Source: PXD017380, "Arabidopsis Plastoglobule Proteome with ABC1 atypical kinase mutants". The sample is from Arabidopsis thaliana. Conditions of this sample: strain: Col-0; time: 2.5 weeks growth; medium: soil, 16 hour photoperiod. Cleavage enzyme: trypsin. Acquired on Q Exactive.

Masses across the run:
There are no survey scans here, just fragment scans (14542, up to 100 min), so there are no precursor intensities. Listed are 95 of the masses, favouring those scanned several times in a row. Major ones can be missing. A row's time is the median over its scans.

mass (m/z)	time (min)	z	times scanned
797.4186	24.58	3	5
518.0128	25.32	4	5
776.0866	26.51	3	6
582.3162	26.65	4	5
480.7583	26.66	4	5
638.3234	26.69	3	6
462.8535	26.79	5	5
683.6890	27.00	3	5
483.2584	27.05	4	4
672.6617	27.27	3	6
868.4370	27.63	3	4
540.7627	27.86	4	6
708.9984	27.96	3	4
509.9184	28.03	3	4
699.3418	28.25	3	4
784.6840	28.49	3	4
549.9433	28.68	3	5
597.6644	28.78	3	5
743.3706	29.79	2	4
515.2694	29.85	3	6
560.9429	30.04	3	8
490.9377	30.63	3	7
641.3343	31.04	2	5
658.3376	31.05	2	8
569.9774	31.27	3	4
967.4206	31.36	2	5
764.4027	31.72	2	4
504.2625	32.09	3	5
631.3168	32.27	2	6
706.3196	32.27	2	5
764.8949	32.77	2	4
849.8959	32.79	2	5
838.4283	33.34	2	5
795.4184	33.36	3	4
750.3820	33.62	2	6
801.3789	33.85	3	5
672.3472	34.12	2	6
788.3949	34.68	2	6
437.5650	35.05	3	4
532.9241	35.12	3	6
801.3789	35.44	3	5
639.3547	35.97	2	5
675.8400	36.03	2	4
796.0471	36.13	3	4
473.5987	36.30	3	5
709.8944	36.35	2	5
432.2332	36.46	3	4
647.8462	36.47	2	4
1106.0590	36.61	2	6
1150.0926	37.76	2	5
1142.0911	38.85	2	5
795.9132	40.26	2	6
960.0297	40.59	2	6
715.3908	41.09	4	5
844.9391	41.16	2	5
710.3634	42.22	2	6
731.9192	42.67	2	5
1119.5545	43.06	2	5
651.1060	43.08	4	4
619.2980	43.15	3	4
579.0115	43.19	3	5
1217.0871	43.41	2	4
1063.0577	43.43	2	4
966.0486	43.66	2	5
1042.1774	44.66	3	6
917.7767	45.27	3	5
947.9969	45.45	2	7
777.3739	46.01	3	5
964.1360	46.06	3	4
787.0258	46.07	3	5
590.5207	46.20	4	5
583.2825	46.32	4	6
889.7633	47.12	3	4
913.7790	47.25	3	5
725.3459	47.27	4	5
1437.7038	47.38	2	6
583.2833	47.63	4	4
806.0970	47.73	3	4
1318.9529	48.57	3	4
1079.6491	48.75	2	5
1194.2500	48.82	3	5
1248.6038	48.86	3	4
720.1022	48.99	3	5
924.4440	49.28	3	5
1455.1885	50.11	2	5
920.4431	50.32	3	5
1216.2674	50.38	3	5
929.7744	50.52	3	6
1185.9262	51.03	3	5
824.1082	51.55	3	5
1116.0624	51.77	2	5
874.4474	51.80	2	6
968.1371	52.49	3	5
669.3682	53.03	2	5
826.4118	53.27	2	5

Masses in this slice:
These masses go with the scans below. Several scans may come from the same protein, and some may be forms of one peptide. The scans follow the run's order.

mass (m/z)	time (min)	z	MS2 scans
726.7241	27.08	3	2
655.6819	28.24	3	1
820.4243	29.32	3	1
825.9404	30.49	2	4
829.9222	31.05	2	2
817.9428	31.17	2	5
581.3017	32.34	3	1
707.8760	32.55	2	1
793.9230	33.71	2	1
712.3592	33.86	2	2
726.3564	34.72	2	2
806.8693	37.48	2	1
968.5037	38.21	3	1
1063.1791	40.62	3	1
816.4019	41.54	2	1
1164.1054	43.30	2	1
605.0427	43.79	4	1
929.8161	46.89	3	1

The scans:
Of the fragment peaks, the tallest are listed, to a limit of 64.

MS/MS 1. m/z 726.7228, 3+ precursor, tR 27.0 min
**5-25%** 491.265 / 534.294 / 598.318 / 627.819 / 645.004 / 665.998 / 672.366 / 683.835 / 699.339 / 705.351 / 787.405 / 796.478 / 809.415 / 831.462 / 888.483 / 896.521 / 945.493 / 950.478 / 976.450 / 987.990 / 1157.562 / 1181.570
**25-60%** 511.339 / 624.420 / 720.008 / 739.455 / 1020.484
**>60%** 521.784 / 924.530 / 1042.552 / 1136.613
Annotated peaks:
m/z 534.29: y(4)
m/z 831.46: y(7)
m/z 888.48: y(8)
m/z 945.49: y(9)
m/z 1042.55: y(10)
m/z 521.78: y(10)++
m/z 1157.56: y(11)
m/z 627.82: y(12)++
m/z 511.34: b(5)
m/z 624.42: b(6)
m/z 739.46: b(7)
m/z 796.48: b(8)
m/z 924.53: b(9)
m/z 1136.61: b(11)
Matches:
1. RLVAAIDGQPDPGGPTVK(+57.02)DSK (weak)
2. RLVAAIDGQPDPGGPTVKDSK(+57.02) (very weak)
3. RLVAAIDGQPDPGGPTVKD(+57.02)SK (very weak)

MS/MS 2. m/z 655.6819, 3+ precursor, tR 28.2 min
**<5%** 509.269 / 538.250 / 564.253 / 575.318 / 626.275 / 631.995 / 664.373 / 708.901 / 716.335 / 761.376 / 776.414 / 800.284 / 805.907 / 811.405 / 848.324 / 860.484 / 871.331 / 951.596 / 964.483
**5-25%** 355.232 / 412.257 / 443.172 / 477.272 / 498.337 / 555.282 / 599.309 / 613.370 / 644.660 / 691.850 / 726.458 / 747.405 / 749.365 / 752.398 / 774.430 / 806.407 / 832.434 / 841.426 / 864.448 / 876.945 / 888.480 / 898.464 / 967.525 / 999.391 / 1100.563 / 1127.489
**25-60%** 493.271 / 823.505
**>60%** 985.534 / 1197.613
Annotated peaks:
m/z 477.27: y(4)
m/z 774.43: y(7)
m/z 888.48: y(9)
m/z 985.53: y(10)
m/z 493.27: y(10)++
m/z 1100.56: y(11)
m/z 1197.61: y(12)
m/z 599.31: y(12)++
m/z 691.85: y(14)++
m/z 749.37: y(15)++
m/z 805.91: y(16)++
m/z 841.43: y(17)++
m/z 876.95: y(18)++
m/z 355.23: b(4)
m/z 967.53: y(10)-H2O
m/z 806.41: y(16)++ 13C
Matches:
1. LVAAIDGQPDPGGPTVKDSK (very strong)

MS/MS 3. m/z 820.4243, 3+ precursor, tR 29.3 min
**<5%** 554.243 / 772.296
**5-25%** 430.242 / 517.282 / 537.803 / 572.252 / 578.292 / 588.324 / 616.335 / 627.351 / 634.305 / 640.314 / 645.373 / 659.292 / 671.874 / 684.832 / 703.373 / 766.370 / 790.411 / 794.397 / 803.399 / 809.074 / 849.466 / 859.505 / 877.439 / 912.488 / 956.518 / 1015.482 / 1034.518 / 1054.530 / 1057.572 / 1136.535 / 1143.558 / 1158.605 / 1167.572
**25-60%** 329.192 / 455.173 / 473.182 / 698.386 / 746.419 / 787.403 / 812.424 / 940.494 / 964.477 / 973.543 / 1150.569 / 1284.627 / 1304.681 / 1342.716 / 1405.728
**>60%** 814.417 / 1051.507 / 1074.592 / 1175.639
Annotated peaks:
m/z 645.37: y(5)
m/z 746.42: y(6)
m/z 859.51: y(7)
m/z 973.54: y(8)
m/z 1074.59: y(9)
m/z 537.80: y(9)++
m/z 1175.64: y(10)
m/z 588.32: y(10)++
m/z 1304.68: y(11)
m/z 1405.73: y(12)
m/z 703.37: y(12)++
m/z 627.35: b(5)
m/z 698.39: b(6)
m/z 812.42: b(7)
m/z 940.49: b(8)
m/z 1054.53: b(9)
m/z 578.29: b(10)++
m/z 1284.63: b(11)
m/z 956.52: y(8)-NH3
m/z 1057.57: y(9)-NH3
m/z 1158.61: y(10)-NH3
m/z 634.31: b(11)-NH3++
m/z 684.83: b(12)-NH3++
m/z 912.49: a(8)
m/z 814.42: prec-H2O+++
Matches:
1. IRDELANQNTETTNLTNKLDR (very strong)

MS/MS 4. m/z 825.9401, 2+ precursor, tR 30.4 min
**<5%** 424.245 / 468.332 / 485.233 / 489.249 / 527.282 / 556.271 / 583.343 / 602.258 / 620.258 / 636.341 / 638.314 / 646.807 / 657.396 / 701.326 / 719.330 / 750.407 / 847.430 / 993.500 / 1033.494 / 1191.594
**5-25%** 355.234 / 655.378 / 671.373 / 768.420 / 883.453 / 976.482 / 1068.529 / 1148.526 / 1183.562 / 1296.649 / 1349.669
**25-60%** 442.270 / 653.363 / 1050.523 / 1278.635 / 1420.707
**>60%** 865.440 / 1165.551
Annotated peaks:
m/z 671.37: y(7)
m/z 883.45: y(9)
m/z 1068.53: y(11)
m/z 1183.56: y(12)
m/z 1296.65: y(13)
m/z 355.23: b(4)
m/z 583.34: b(6)
m/z 768.42: b(8)
m/z 653.36: y(7)-H2O
m/z 865.44: y(9)-H2O
m/z 993.50: y(10)-H2O
m/z 1050.52: y(11)-H2O
m/z 1165.55: y(12)-H2O
m/z 1278.64: y(13)-H2O
m/z 1349.67: y(14)-H2O
m/z 1420.71: y(15)-H2O
m/z 750.41: b(8)-H2O
Matches:
1. LVAAIDGQPDP(+15.99)GGPTVK (very weak)
2. LVAAIDGQPDPGGP(+15.99)TVK (very weak)

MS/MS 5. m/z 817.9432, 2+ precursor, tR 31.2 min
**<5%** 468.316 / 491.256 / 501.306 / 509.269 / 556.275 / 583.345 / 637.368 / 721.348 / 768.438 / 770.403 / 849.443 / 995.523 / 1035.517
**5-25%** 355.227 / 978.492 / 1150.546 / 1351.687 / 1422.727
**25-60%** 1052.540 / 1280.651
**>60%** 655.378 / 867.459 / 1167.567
Relative to scan 2, the neutral mass is about 330.15 Da lighter. Shifted by that mass: scan 2's y(10) to 655.38 (y(7) here), y(11) to 770.40 (y(8) here), y(12) to 867.46 (y(9) here).
Annotated peaks:
m/z 501.31: y(5)
m/z 655.38: y(7)
m/z 770.40: y(8)
m/z 867.46: y(9)
m/z 995.52: y(10)
m/z 1052.54: y(11)
m/z 1167.57: y(12)
m/z 1280.65: y(13)
m/z 1351.69: y(14)
m/z 1422.73: y(15)
m/z 468.32: b(5)
m/z 583.35: b(6)
m/z 637.37: y(7)-H2O
m/z 849.44: y(9)-H2O
m/z 978.49: y(10)-NH3
m/z 1035.52: y(11)-NH3
m/z 1150.55: y(12)-NH3
m/z 509.27: internal PGGPTV
Matches:
1. LVAAIDGQPDPGGPTVK (very strong)

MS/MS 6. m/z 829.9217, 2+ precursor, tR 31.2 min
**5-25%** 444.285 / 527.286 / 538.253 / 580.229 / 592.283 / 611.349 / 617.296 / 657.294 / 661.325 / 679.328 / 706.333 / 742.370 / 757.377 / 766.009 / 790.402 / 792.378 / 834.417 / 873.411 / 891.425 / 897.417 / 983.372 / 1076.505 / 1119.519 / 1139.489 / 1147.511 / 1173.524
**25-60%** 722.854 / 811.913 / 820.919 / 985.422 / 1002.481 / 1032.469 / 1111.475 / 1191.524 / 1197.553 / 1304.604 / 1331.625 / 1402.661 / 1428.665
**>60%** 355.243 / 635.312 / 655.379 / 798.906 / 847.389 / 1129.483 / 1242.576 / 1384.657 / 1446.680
Annotated peaks:
m/z 444.29: y(4)
m/z 655.38: y(7)
m/z 891.43: y(9)
m/z 1076.51: y(11)
m/z 1191.52: y(12)
m/z 1304.60: y(13)
m/z 1446.68: y(15)
m/z 873.41: y(9)-H2O
m/z 1173.52: y(12)-H2O
m/z 679.33: y(14)-H2O++
m/z 1428.67: y(15)-H2O
m/z 1197.55: b(13)-H2O
m/z 820.92: prec-H2O++
Matches:
1. LVAAIDGQPDPGGPTVK + an aluminium ion in place of three protons (+23.958 Da) (site open) (weak)

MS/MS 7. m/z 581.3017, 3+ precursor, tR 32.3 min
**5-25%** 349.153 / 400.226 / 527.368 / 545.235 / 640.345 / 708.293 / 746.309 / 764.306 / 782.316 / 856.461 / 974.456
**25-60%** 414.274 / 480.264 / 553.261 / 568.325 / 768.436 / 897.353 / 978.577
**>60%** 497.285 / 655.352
Annotated peaks:
m/z 400.23: y(3)
m/z 497.29: y(4)
m/z 568.33: y(5)
m/z 655.35: y(6)
m/z 768.44: y(7)
m/z 978.58: y(9)
m/z 349.15: b(3)
m/z 764.31: b(8)
m/z 974.46: b(10)
m/z 480.26: y(4)-NH3
m/z 746.31: b(8)-H2O
Matches:
1. NAYGSPSSPLLSAPPQR (strong)

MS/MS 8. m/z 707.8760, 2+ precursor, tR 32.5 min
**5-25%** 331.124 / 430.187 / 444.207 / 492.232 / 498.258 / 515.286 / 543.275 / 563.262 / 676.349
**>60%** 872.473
Annotated peaks:
m/z 492.23: y(4)
m/z 563.26: y(5)
m/z 676.35: y(6)
m/z 872.47: y(8)
m/z 430.19: b(4)
m/z 543.28: b(5)
m/z 331.12: internal SEN
m/z 444.21: internal SENL
Matches:
1. VSENLPVLATDEK (strong)

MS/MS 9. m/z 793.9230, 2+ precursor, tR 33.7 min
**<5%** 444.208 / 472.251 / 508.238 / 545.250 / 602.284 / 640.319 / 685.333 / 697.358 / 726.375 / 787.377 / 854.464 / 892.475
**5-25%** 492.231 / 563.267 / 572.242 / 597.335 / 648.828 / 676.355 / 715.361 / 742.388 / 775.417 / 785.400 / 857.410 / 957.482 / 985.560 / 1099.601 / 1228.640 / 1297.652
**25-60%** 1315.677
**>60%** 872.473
Relative to scan 8, this peptide measures about 172.09 Da heavier. Recurring here: that scan's y(4), y(5), y(6) and y(8). Shifted by that mass: that scan's b(4) to 602.28 (b(6) here), b(5) to 715.36 (b(7) here).
Annotated peaks:
m/z 492.23: y(4)
m/z 563.27: y(5)
m/z 676.36: y(6)
m/z 775.42: y(7)
m/z 872.47: y(8)
m/z 985.56: y(9)
m/z 1099.60: y(10)
m/z 1228.64: y(11)
m/z 1315.68: y(12)
m/z 602.28: b(6)
m/z 715.36: b(7)
m/z 545.25: y(5)-H2O
m/z 854.46: y(8)-H2O
m/z 1297.65: y(12)-H2O
m/z 697.36: b(7)-H2O
m/z 785.40: prec-NH3++
m/z 444.21: internal SENL
Matches:
1. ATVSENLPVLATDEK (strong)

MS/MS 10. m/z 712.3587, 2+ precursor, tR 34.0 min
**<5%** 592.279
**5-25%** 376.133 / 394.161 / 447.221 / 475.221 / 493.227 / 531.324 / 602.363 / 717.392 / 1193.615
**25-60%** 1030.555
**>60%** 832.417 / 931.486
Annotated peaks:
m/z 531.32: y(5)
m/z 602.36: y(6)
m/z 717.39: y(7)
m/z 832.42: y(8)
m/z 931.49: y(9)
m/z 1030.56: y(10)
m/z 1193.62: y(11)
m/z 394.16: b(3)
m/z 493.23: b(4)
m/z 475.22: b(4)-H2O
Matches:
1. ETYVVDDAGVLSR (very strong)

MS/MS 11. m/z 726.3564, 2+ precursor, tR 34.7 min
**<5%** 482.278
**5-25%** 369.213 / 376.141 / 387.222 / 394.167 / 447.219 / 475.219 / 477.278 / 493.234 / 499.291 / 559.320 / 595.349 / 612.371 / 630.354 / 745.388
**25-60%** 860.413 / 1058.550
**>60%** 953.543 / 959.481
Relative to scan 10, the neutral mass is about 28.00 Da heavier. Recurring here: scan 10's b(3) and b(4). Shifted by that mass: that scan's y(5) to 559.32, y(6) to 630.35, y(7) to 745.39, y(8) to 860.41, y(9) to 959.48.
Annotated peaks:
m/z 559.32: y(5)
m/z 630.35: y(6)
m/z 745.39: y(7)
m/z 860.41: y(8)
m/z 959.48: y(9)
m/z 1058.55: y(10)
m/z 394.17: b(3)
m/z 493.23: b(4)
m/z 475.22: b(4)-H2O
Matches:
1. ETYVVDDAGVLS(+27.99)R (strong)

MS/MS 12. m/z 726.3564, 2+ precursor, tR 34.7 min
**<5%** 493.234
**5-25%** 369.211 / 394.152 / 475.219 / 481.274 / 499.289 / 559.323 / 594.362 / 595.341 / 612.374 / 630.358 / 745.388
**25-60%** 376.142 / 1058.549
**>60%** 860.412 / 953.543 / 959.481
The same precursor as scan 11 and at about the same time. Shared peaks include scan 11's b(4), y(5), y(6), y(7), y(8), y(9) and y(10).
Annotated peaks:
m/z 559.32: y(5)
m/z 630.36: y(6)
m/z 745.39: y(7)
m/z 860.41: y(8)
m/z 959.48: y(9)
m/z 1058.55: y(10)
m/z 493.23: b(4)
m/z 475.22: b(4)-H2O
Matches:
1. ETYVVDDAGVLS(+27.99)R (strong)

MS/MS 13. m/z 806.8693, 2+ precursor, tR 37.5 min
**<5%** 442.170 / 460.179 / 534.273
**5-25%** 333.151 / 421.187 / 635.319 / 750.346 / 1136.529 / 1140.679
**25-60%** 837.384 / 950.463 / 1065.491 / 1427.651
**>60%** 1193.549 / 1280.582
Annotated peaks:
m/z 421.19: y(3)
m/z 534.27: y(4)
m/z 635.32: y(5)
m/z 750.35: y(6)
m/z 837.38: y(7)
m/z 950.46: y(8)
m/z 1065.49: y(9)
m/z 1136.53: y(10)
m/z 1193.55: y(11)
m/z 1280.58: y(12)
m/z 1427.65: y(13)
m/z 460.18: b(5)-NH3
Matches:
1. ANFSGADLSDTLMDR (very strong)

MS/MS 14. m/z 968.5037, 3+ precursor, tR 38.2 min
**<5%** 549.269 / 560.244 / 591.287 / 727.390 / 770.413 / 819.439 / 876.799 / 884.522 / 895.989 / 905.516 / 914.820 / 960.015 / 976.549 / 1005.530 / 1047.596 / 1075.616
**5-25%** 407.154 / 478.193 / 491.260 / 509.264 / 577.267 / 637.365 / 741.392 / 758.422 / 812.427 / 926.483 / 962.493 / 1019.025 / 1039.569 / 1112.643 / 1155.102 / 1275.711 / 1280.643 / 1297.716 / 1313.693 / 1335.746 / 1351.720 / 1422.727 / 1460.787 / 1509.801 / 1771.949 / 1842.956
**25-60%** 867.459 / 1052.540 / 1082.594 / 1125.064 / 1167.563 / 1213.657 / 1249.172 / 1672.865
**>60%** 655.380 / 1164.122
Relative to scan 5, the neutral mass is about 1268.62 Da heavier. Shared peaks include scan 5's y(7), y(8), y(9), y(11), y(12), y(13) and y(15).
Annotated peaks:
m/z 655.38: y(7)
m/z 770.41: y(8)
m/z 867.46: y(9)
m/z 1052.54: y(11)
m/z 1167.56: y(12)
m/z 1280.64: y(13)
m/z 1422.73: y(15)
m/z 895.99: y(18)++
m/z 1082.59: y(22)++
m/z 1164.12: y(23)++
m/z 1213.66: y(24)++
m/z 1249.17: y(25)++
m/z 1313.69: y(26)++
m/z 407.15: b(3)
m/z 478.19: b(4)
m/z 577.27: b(5)
m/z 741.39: b(13)++
m/z 812.43: b(15)++
m/z 926.48: b(17)++
m/z 1019.03: b(19)++
m/z 1125.06: b(21)++
m/z 637.37: y(7)-H2O
m/z 1155.10: y(23)-H2O++
m/z 560.24: b(5)-NH3
m/z 549.27: a(5)
m/z 962.49: prec-H2O+++
Matches:
1. YNEAVYSSAKRLVAAIDGQPDPGGPTVK (strong)

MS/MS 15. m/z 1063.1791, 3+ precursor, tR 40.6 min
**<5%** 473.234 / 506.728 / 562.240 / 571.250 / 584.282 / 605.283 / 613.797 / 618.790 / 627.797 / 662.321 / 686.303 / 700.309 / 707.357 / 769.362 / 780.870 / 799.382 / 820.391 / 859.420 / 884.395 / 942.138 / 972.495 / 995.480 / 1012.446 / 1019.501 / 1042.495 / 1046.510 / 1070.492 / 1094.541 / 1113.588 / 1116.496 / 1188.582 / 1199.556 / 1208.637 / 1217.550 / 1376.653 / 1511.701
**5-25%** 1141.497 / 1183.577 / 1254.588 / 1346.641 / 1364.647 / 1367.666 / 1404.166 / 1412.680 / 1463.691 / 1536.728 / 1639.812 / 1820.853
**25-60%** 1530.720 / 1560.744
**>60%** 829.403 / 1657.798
Annotated peaks:
m/z 859.42: y(7)
m/z 972.50: y(8)
m/z 1188.58: y(10)
m/z 1376.65: y(12)
m/z 1463.69: y(13)
m/z 1560.74: y(14)
m/z 780.87: y(14)++
m/z 1657.80: y(15)
m/z 829.40: y(15)++
m/z 1820.85: y(16)
m/z 769.36: b(7)
m/z 884.40: b(8)
m/z 1012.45: b(9)
m/z 506.73: b(9)++
m/z 1141.50: b(10)
m/z 571.25: b(10)++
m/z 1254.59: b(11)
m/z 627.80: b(11)++
m/z 1367.67: b(12)
m/z 1530.72: b(13)
m/z 1639.81: y(15)-H2O
m/z 820.39: y(15)-H2O++
m/z 562.24: b(10)-H2O++
m/z 618.79: b(11)-H2O++
m/z 1199.56: b(22)-H2O++
Matches:
1. SPHIGNYDQELLYPPSSTSEISTETFFK (strong)

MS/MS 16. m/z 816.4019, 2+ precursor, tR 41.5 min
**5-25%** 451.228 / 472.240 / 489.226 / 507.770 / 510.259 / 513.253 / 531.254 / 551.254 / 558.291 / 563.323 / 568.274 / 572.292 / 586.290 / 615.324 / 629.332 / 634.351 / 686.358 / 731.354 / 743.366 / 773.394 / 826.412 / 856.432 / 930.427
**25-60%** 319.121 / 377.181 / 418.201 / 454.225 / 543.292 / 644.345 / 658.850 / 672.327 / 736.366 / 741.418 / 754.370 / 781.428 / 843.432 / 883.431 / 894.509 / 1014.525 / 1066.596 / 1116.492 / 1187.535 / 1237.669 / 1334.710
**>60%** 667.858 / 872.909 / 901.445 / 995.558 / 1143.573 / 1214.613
Annotated peaks:
m/z 319.12: y(3)
m/z 418.20: y(4)
m/z 489.23: y(5)
m/z 731.35: y(7)
m/z 472.24: b(5)
m/z 586.29: b(7)
m/z 754.37: b(9)
m/z 901.45: b(10)
m/z 1014.53: b(11)
m/z 1143.57: b(12)
m/z 1214.61: b(13)
m/z 454.23: b(5)-H2O
m/z 568.27: b(7)-H2O
m/z 736.37: b(9)-H2O
m/z 883.43: b(10)-H2O
m/z 558.29: a(7)
m/z 629.33: internal PAFIEA
Matches:
1. EGAITGGPAFIEAVGEN (very strong)

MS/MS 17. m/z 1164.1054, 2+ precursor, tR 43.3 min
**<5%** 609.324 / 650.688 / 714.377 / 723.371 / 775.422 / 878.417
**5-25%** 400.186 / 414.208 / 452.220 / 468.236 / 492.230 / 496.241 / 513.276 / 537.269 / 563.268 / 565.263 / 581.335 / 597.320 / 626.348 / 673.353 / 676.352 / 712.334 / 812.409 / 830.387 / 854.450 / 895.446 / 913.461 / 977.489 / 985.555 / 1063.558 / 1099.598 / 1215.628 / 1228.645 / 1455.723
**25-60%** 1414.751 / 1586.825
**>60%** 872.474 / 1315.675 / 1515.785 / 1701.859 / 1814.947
Against scan 9, this peptide measures about 740.36 Da heavier. Recurring here: that scan's y(5), y(6), y(7), y(8), y(9), y(10), y(11) and y(12). Shifted by that mass: that scan's b(7) to 1455.72 (b(14) here).
Annotated peaks:
m/z 492.23: y(4)
m/z 563.27: y(5)
m/z 676.35: y(6)
m/z 775.42: y(7)
m/z 872.47: y(8)
m/z 985.56: y(9)
m/z 1099.60: y(10)
m/z 1228.65: y(11)
m/z 1315.68: y(12)
m/z 1414.75: y(13)
m/z 1515.79: y(14)
m/z 1586.83: y(15)
m/z 1701.86: y(16)
m/z 1814.95: y(17)
m/z 400.19: b(4)
m/z 626.35: b(6)
m/z 812.41: b(8)
m/z 913.46: b(9)
m/z 1455.72: b(14)
m/z 854.45: y(8)-H2O
m/z 496.24: b(5)-NH3
m/z 609.32: b(6)-NH3
m/z 723.37: b(7)-H2O
m/z 895.45: b(9)-H2O
m/z 597.32: internal PVLATD
Matches:
1. VGENILDATVSENLPVLATDEK (very strong)

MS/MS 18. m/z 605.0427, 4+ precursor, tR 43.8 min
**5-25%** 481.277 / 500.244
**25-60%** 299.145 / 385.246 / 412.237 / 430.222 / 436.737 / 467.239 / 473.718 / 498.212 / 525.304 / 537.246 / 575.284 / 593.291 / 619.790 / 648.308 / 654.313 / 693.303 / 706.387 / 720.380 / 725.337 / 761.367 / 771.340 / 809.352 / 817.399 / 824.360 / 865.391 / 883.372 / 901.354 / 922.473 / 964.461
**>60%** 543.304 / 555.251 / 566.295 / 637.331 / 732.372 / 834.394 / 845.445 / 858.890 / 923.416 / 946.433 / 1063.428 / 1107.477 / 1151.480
Annotated peaks:
m/z 498.21: y(4)
m/z 654.31: y(6)
m/z 725.34: y(7)
m/z 385.25: b(4)
m/z 543.30: b(6)
m/z 706.39: b(7)
m/z 964.46: b(9)
m/z 525.30: b(6)-H2O
m/z 817.40: b(8)-H2O
m/z 946.43: b(9)-H2O
m/z 481.28: internal PNVAV
m/z 566.30: internal PASPNV
Matches:
1. ITGITGYEEYPASPNVAVGEVNL, carrying an aluminium ion in place of three protons (+23.958 Da) at an undetermined site (weak)

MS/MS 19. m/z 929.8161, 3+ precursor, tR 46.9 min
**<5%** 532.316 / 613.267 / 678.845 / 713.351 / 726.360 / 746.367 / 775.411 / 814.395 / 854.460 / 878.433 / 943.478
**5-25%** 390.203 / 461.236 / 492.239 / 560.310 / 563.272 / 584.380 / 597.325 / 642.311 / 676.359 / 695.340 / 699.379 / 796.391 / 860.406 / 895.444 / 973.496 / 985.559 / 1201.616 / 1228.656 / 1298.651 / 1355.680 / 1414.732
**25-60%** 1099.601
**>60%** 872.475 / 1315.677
Against scan 17, this peptide measures about 460.23 Da heavier. Shared peaks include scan 17's y(6), y(7), y(8), y(9), y(10), y(11), y(12) and y(13). Moved by the same mass: that scan's b(4) to 860.41 (b(8) here).
Annotated peaks:
m/z 492.24: y(4)
m/z 563.27: y(5)
m/z 676.36: y(6)
m/z 775.41: y(7)
m/z 872.48: y(8)
m/z 985.56: y(9)
m/z 1099.60: y(10)
m/z 1228.66: y(11)
m/z 1315.68: y(12)
m/z 1414.73: y(13)
m/z 390.20: b(3)
m/z 461.24: b(4)
m/z 560.31: b(5)
m/z 746.37: b(7)
m/z 860.41: b(8)
m/z 973.50: b(9)
m/z 1201.62: b(11)
m/z 854.46: y(8)-H2O
m/z 1298.65: y(12)-NH3
m/z 1355.68: b(13)-H2O
m/z 532.32: a(5)
m/z 597.33: internal PVLATD
Matches:
1. FIEAVGENILDATVSENLPVLATDEK (very strong)

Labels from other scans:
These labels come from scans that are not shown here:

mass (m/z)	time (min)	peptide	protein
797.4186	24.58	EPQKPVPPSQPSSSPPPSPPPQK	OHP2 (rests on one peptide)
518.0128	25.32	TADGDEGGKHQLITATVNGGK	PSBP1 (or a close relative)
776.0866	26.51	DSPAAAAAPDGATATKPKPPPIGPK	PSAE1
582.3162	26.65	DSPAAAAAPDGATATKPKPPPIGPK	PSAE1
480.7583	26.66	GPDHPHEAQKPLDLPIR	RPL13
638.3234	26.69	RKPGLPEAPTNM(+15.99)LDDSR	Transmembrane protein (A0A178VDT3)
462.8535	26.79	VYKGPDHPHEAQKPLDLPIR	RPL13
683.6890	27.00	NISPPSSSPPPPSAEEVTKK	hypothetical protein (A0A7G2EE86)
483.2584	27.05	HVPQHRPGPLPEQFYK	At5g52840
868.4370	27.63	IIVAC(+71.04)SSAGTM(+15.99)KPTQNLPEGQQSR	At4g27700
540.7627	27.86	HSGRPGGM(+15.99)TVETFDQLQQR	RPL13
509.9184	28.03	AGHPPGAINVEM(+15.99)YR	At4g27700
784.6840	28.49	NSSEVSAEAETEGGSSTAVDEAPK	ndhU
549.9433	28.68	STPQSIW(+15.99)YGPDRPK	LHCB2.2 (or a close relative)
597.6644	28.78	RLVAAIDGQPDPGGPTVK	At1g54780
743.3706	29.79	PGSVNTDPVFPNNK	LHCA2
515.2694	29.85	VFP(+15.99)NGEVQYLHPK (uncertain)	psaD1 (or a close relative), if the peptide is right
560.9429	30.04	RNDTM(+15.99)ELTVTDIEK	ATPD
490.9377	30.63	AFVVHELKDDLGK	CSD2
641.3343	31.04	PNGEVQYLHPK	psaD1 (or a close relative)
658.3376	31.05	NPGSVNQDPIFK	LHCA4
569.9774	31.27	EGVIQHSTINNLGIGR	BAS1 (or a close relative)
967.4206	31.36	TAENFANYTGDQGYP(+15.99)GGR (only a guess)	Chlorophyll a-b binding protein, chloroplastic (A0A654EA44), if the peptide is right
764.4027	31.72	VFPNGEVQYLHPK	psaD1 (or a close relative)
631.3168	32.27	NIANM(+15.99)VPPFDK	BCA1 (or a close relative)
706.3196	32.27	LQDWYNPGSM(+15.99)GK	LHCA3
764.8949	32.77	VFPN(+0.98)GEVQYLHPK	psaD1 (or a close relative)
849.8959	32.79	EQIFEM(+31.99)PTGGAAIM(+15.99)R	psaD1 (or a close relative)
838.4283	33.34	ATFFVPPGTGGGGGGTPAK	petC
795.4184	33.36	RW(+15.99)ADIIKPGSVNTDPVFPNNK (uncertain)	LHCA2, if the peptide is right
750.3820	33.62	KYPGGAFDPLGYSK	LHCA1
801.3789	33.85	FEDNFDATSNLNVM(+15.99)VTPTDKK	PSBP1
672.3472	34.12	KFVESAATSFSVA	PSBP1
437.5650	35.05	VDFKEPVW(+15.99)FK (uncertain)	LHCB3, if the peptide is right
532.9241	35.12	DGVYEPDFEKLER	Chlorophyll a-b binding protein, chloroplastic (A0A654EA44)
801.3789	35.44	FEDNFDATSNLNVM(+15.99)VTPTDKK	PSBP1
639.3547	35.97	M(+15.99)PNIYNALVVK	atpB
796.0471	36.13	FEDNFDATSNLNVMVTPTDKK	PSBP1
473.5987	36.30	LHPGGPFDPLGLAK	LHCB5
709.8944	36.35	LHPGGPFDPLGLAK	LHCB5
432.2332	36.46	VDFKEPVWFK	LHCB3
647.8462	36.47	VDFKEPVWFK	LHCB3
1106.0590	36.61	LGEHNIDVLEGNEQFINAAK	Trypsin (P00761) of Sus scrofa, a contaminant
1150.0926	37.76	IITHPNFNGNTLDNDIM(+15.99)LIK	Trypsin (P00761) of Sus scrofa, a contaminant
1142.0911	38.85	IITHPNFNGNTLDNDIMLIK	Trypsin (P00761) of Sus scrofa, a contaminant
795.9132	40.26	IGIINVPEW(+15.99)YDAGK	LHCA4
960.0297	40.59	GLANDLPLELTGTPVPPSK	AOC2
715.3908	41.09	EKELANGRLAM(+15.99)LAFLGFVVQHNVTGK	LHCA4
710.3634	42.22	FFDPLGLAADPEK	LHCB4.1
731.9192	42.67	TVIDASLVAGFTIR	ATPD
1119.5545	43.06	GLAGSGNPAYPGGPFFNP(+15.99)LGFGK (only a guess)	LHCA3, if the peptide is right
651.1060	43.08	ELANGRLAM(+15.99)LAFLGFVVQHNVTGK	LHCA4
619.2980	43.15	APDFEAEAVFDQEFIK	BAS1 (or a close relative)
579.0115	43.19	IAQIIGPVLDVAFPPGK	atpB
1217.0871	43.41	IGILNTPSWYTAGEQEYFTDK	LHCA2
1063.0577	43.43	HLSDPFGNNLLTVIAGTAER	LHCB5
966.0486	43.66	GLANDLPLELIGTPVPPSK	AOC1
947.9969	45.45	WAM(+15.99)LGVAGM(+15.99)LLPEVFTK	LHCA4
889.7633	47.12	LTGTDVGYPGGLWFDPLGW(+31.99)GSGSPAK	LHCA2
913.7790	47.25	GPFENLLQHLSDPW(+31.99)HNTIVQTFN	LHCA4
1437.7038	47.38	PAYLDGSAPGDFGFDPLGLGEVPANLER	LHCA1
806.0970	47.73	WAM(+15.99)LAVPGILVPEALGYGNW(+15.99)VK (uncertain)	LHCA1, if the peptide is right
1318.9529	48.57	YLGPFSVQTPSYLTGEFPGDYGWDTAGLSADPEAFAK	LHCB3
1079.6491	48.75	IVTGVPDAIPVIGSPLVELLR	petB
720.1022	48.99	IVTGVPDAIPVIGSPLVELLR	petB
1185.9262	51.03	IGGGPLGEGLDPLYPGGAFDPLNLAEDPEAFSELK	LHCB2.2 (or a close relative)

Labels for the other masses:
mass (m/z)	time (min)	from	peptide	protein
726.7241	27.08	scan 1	RLVAAIDGQPDPGGPTVK(+57.02)DSK (uncertain)	At1g54780, if the peptide is right
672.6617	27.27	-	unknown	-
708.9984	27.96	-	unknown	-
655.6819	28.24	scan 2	LVAAIDGQPDPGGPTVKDSK	At1g54780
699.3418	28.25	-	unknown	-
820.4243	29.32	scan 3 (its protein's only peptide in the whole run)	IRDELANQNTETTNLTNKLDR	hypothetical protein (A0A7G2ECP8) (rests on one peptide)
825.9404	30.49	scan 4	LVAAIDGQPDP(+15.99)GGPTVK (only a guess)	At1g54780, if the peptide is right
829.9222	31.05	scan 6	LVAAIDGQPDPGGPTVK, carrying an aluminium ion in place of three protons (+23.958 Da) at an undetermined site (only a guess)	At1g54780, if the peptide is right
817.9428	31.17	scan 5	LVAAIDGQPDPGGPTVK	At1g54780
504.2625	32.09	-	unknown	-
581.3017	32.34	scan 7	NAYGSPSSPLLSAPPQR	TL20.3
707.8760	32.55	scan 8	VSENLPVLATDEK	At1g54780
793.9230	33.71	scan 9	ATVSENLPVLATDEK	At1g54780
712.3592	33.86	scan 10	ETYVVDDAGVLSR	At1g54780
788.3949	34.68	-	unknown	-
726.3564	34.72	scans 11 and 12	ETYVVDDAGVLS(+27.99)R	At1g54780
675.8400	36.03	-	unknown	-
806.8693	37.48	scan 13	ANFSGADLSDTLMDR	TL20.3
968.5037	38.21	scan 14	YNEAVYSSAKRLVAAIDGQPDPGGPTVK	At1g54780
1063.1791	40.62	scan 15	SPHIGNYDQELLYPPSSTSEISTETFFK	ndhK
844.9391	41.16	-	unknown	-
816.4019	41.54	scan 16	EGAITGGPAFIEAVGEN	At1g54780
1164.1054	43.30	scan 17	VGENILDATVSENLPVLATDEK	At1g54780
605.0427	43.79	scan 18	ITGITGYEEYPASPNVAVGEVNL and an aluminium ion in place of three protons (+23.958 Da), position not fixed by the fragments (only a guess)	RPL21, if the peptide is right
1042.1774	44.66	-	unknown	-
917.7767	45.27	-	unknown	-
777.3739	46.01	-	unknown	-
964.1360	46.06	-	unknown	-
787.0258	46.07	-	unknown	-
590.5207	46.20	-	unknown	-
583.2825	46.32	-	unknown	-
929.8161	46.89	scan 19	FIEAVGENILDATVSENLPVLATDEK	At1g54780
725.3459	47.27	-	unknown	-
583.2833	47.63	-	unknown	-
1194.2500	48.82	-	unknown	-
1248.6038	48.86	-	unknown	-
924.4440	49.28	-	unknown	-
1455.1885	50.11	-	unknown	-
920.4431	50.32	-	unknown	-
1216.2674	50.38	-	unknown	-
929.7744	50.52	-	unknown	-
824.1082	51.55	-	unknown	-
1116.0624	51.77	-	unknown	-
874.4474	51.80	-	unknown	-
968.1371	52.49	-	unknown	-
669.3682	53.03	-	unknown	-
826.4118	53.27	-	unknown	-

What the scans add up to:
- Scans 2, 5, 8, 9, 10, 11, 12, 14, 16, 17 and 19: 9 peptides of UPF0603 protein At1g54780, chloroplastic (At1g54780, Q9ZVL6). These scans cover residues 97-109 and 176-241 of its 285 residues. Scans 1, 4 and 6 may belong here too.
- Scans 7 and 13: 2 peptides of Thylakoid lumenal protein TL20.3, chloroplastic (TL20.3, Q8H1Q1). These scans cover residues 159-173 and 246-262 of its 280 residues.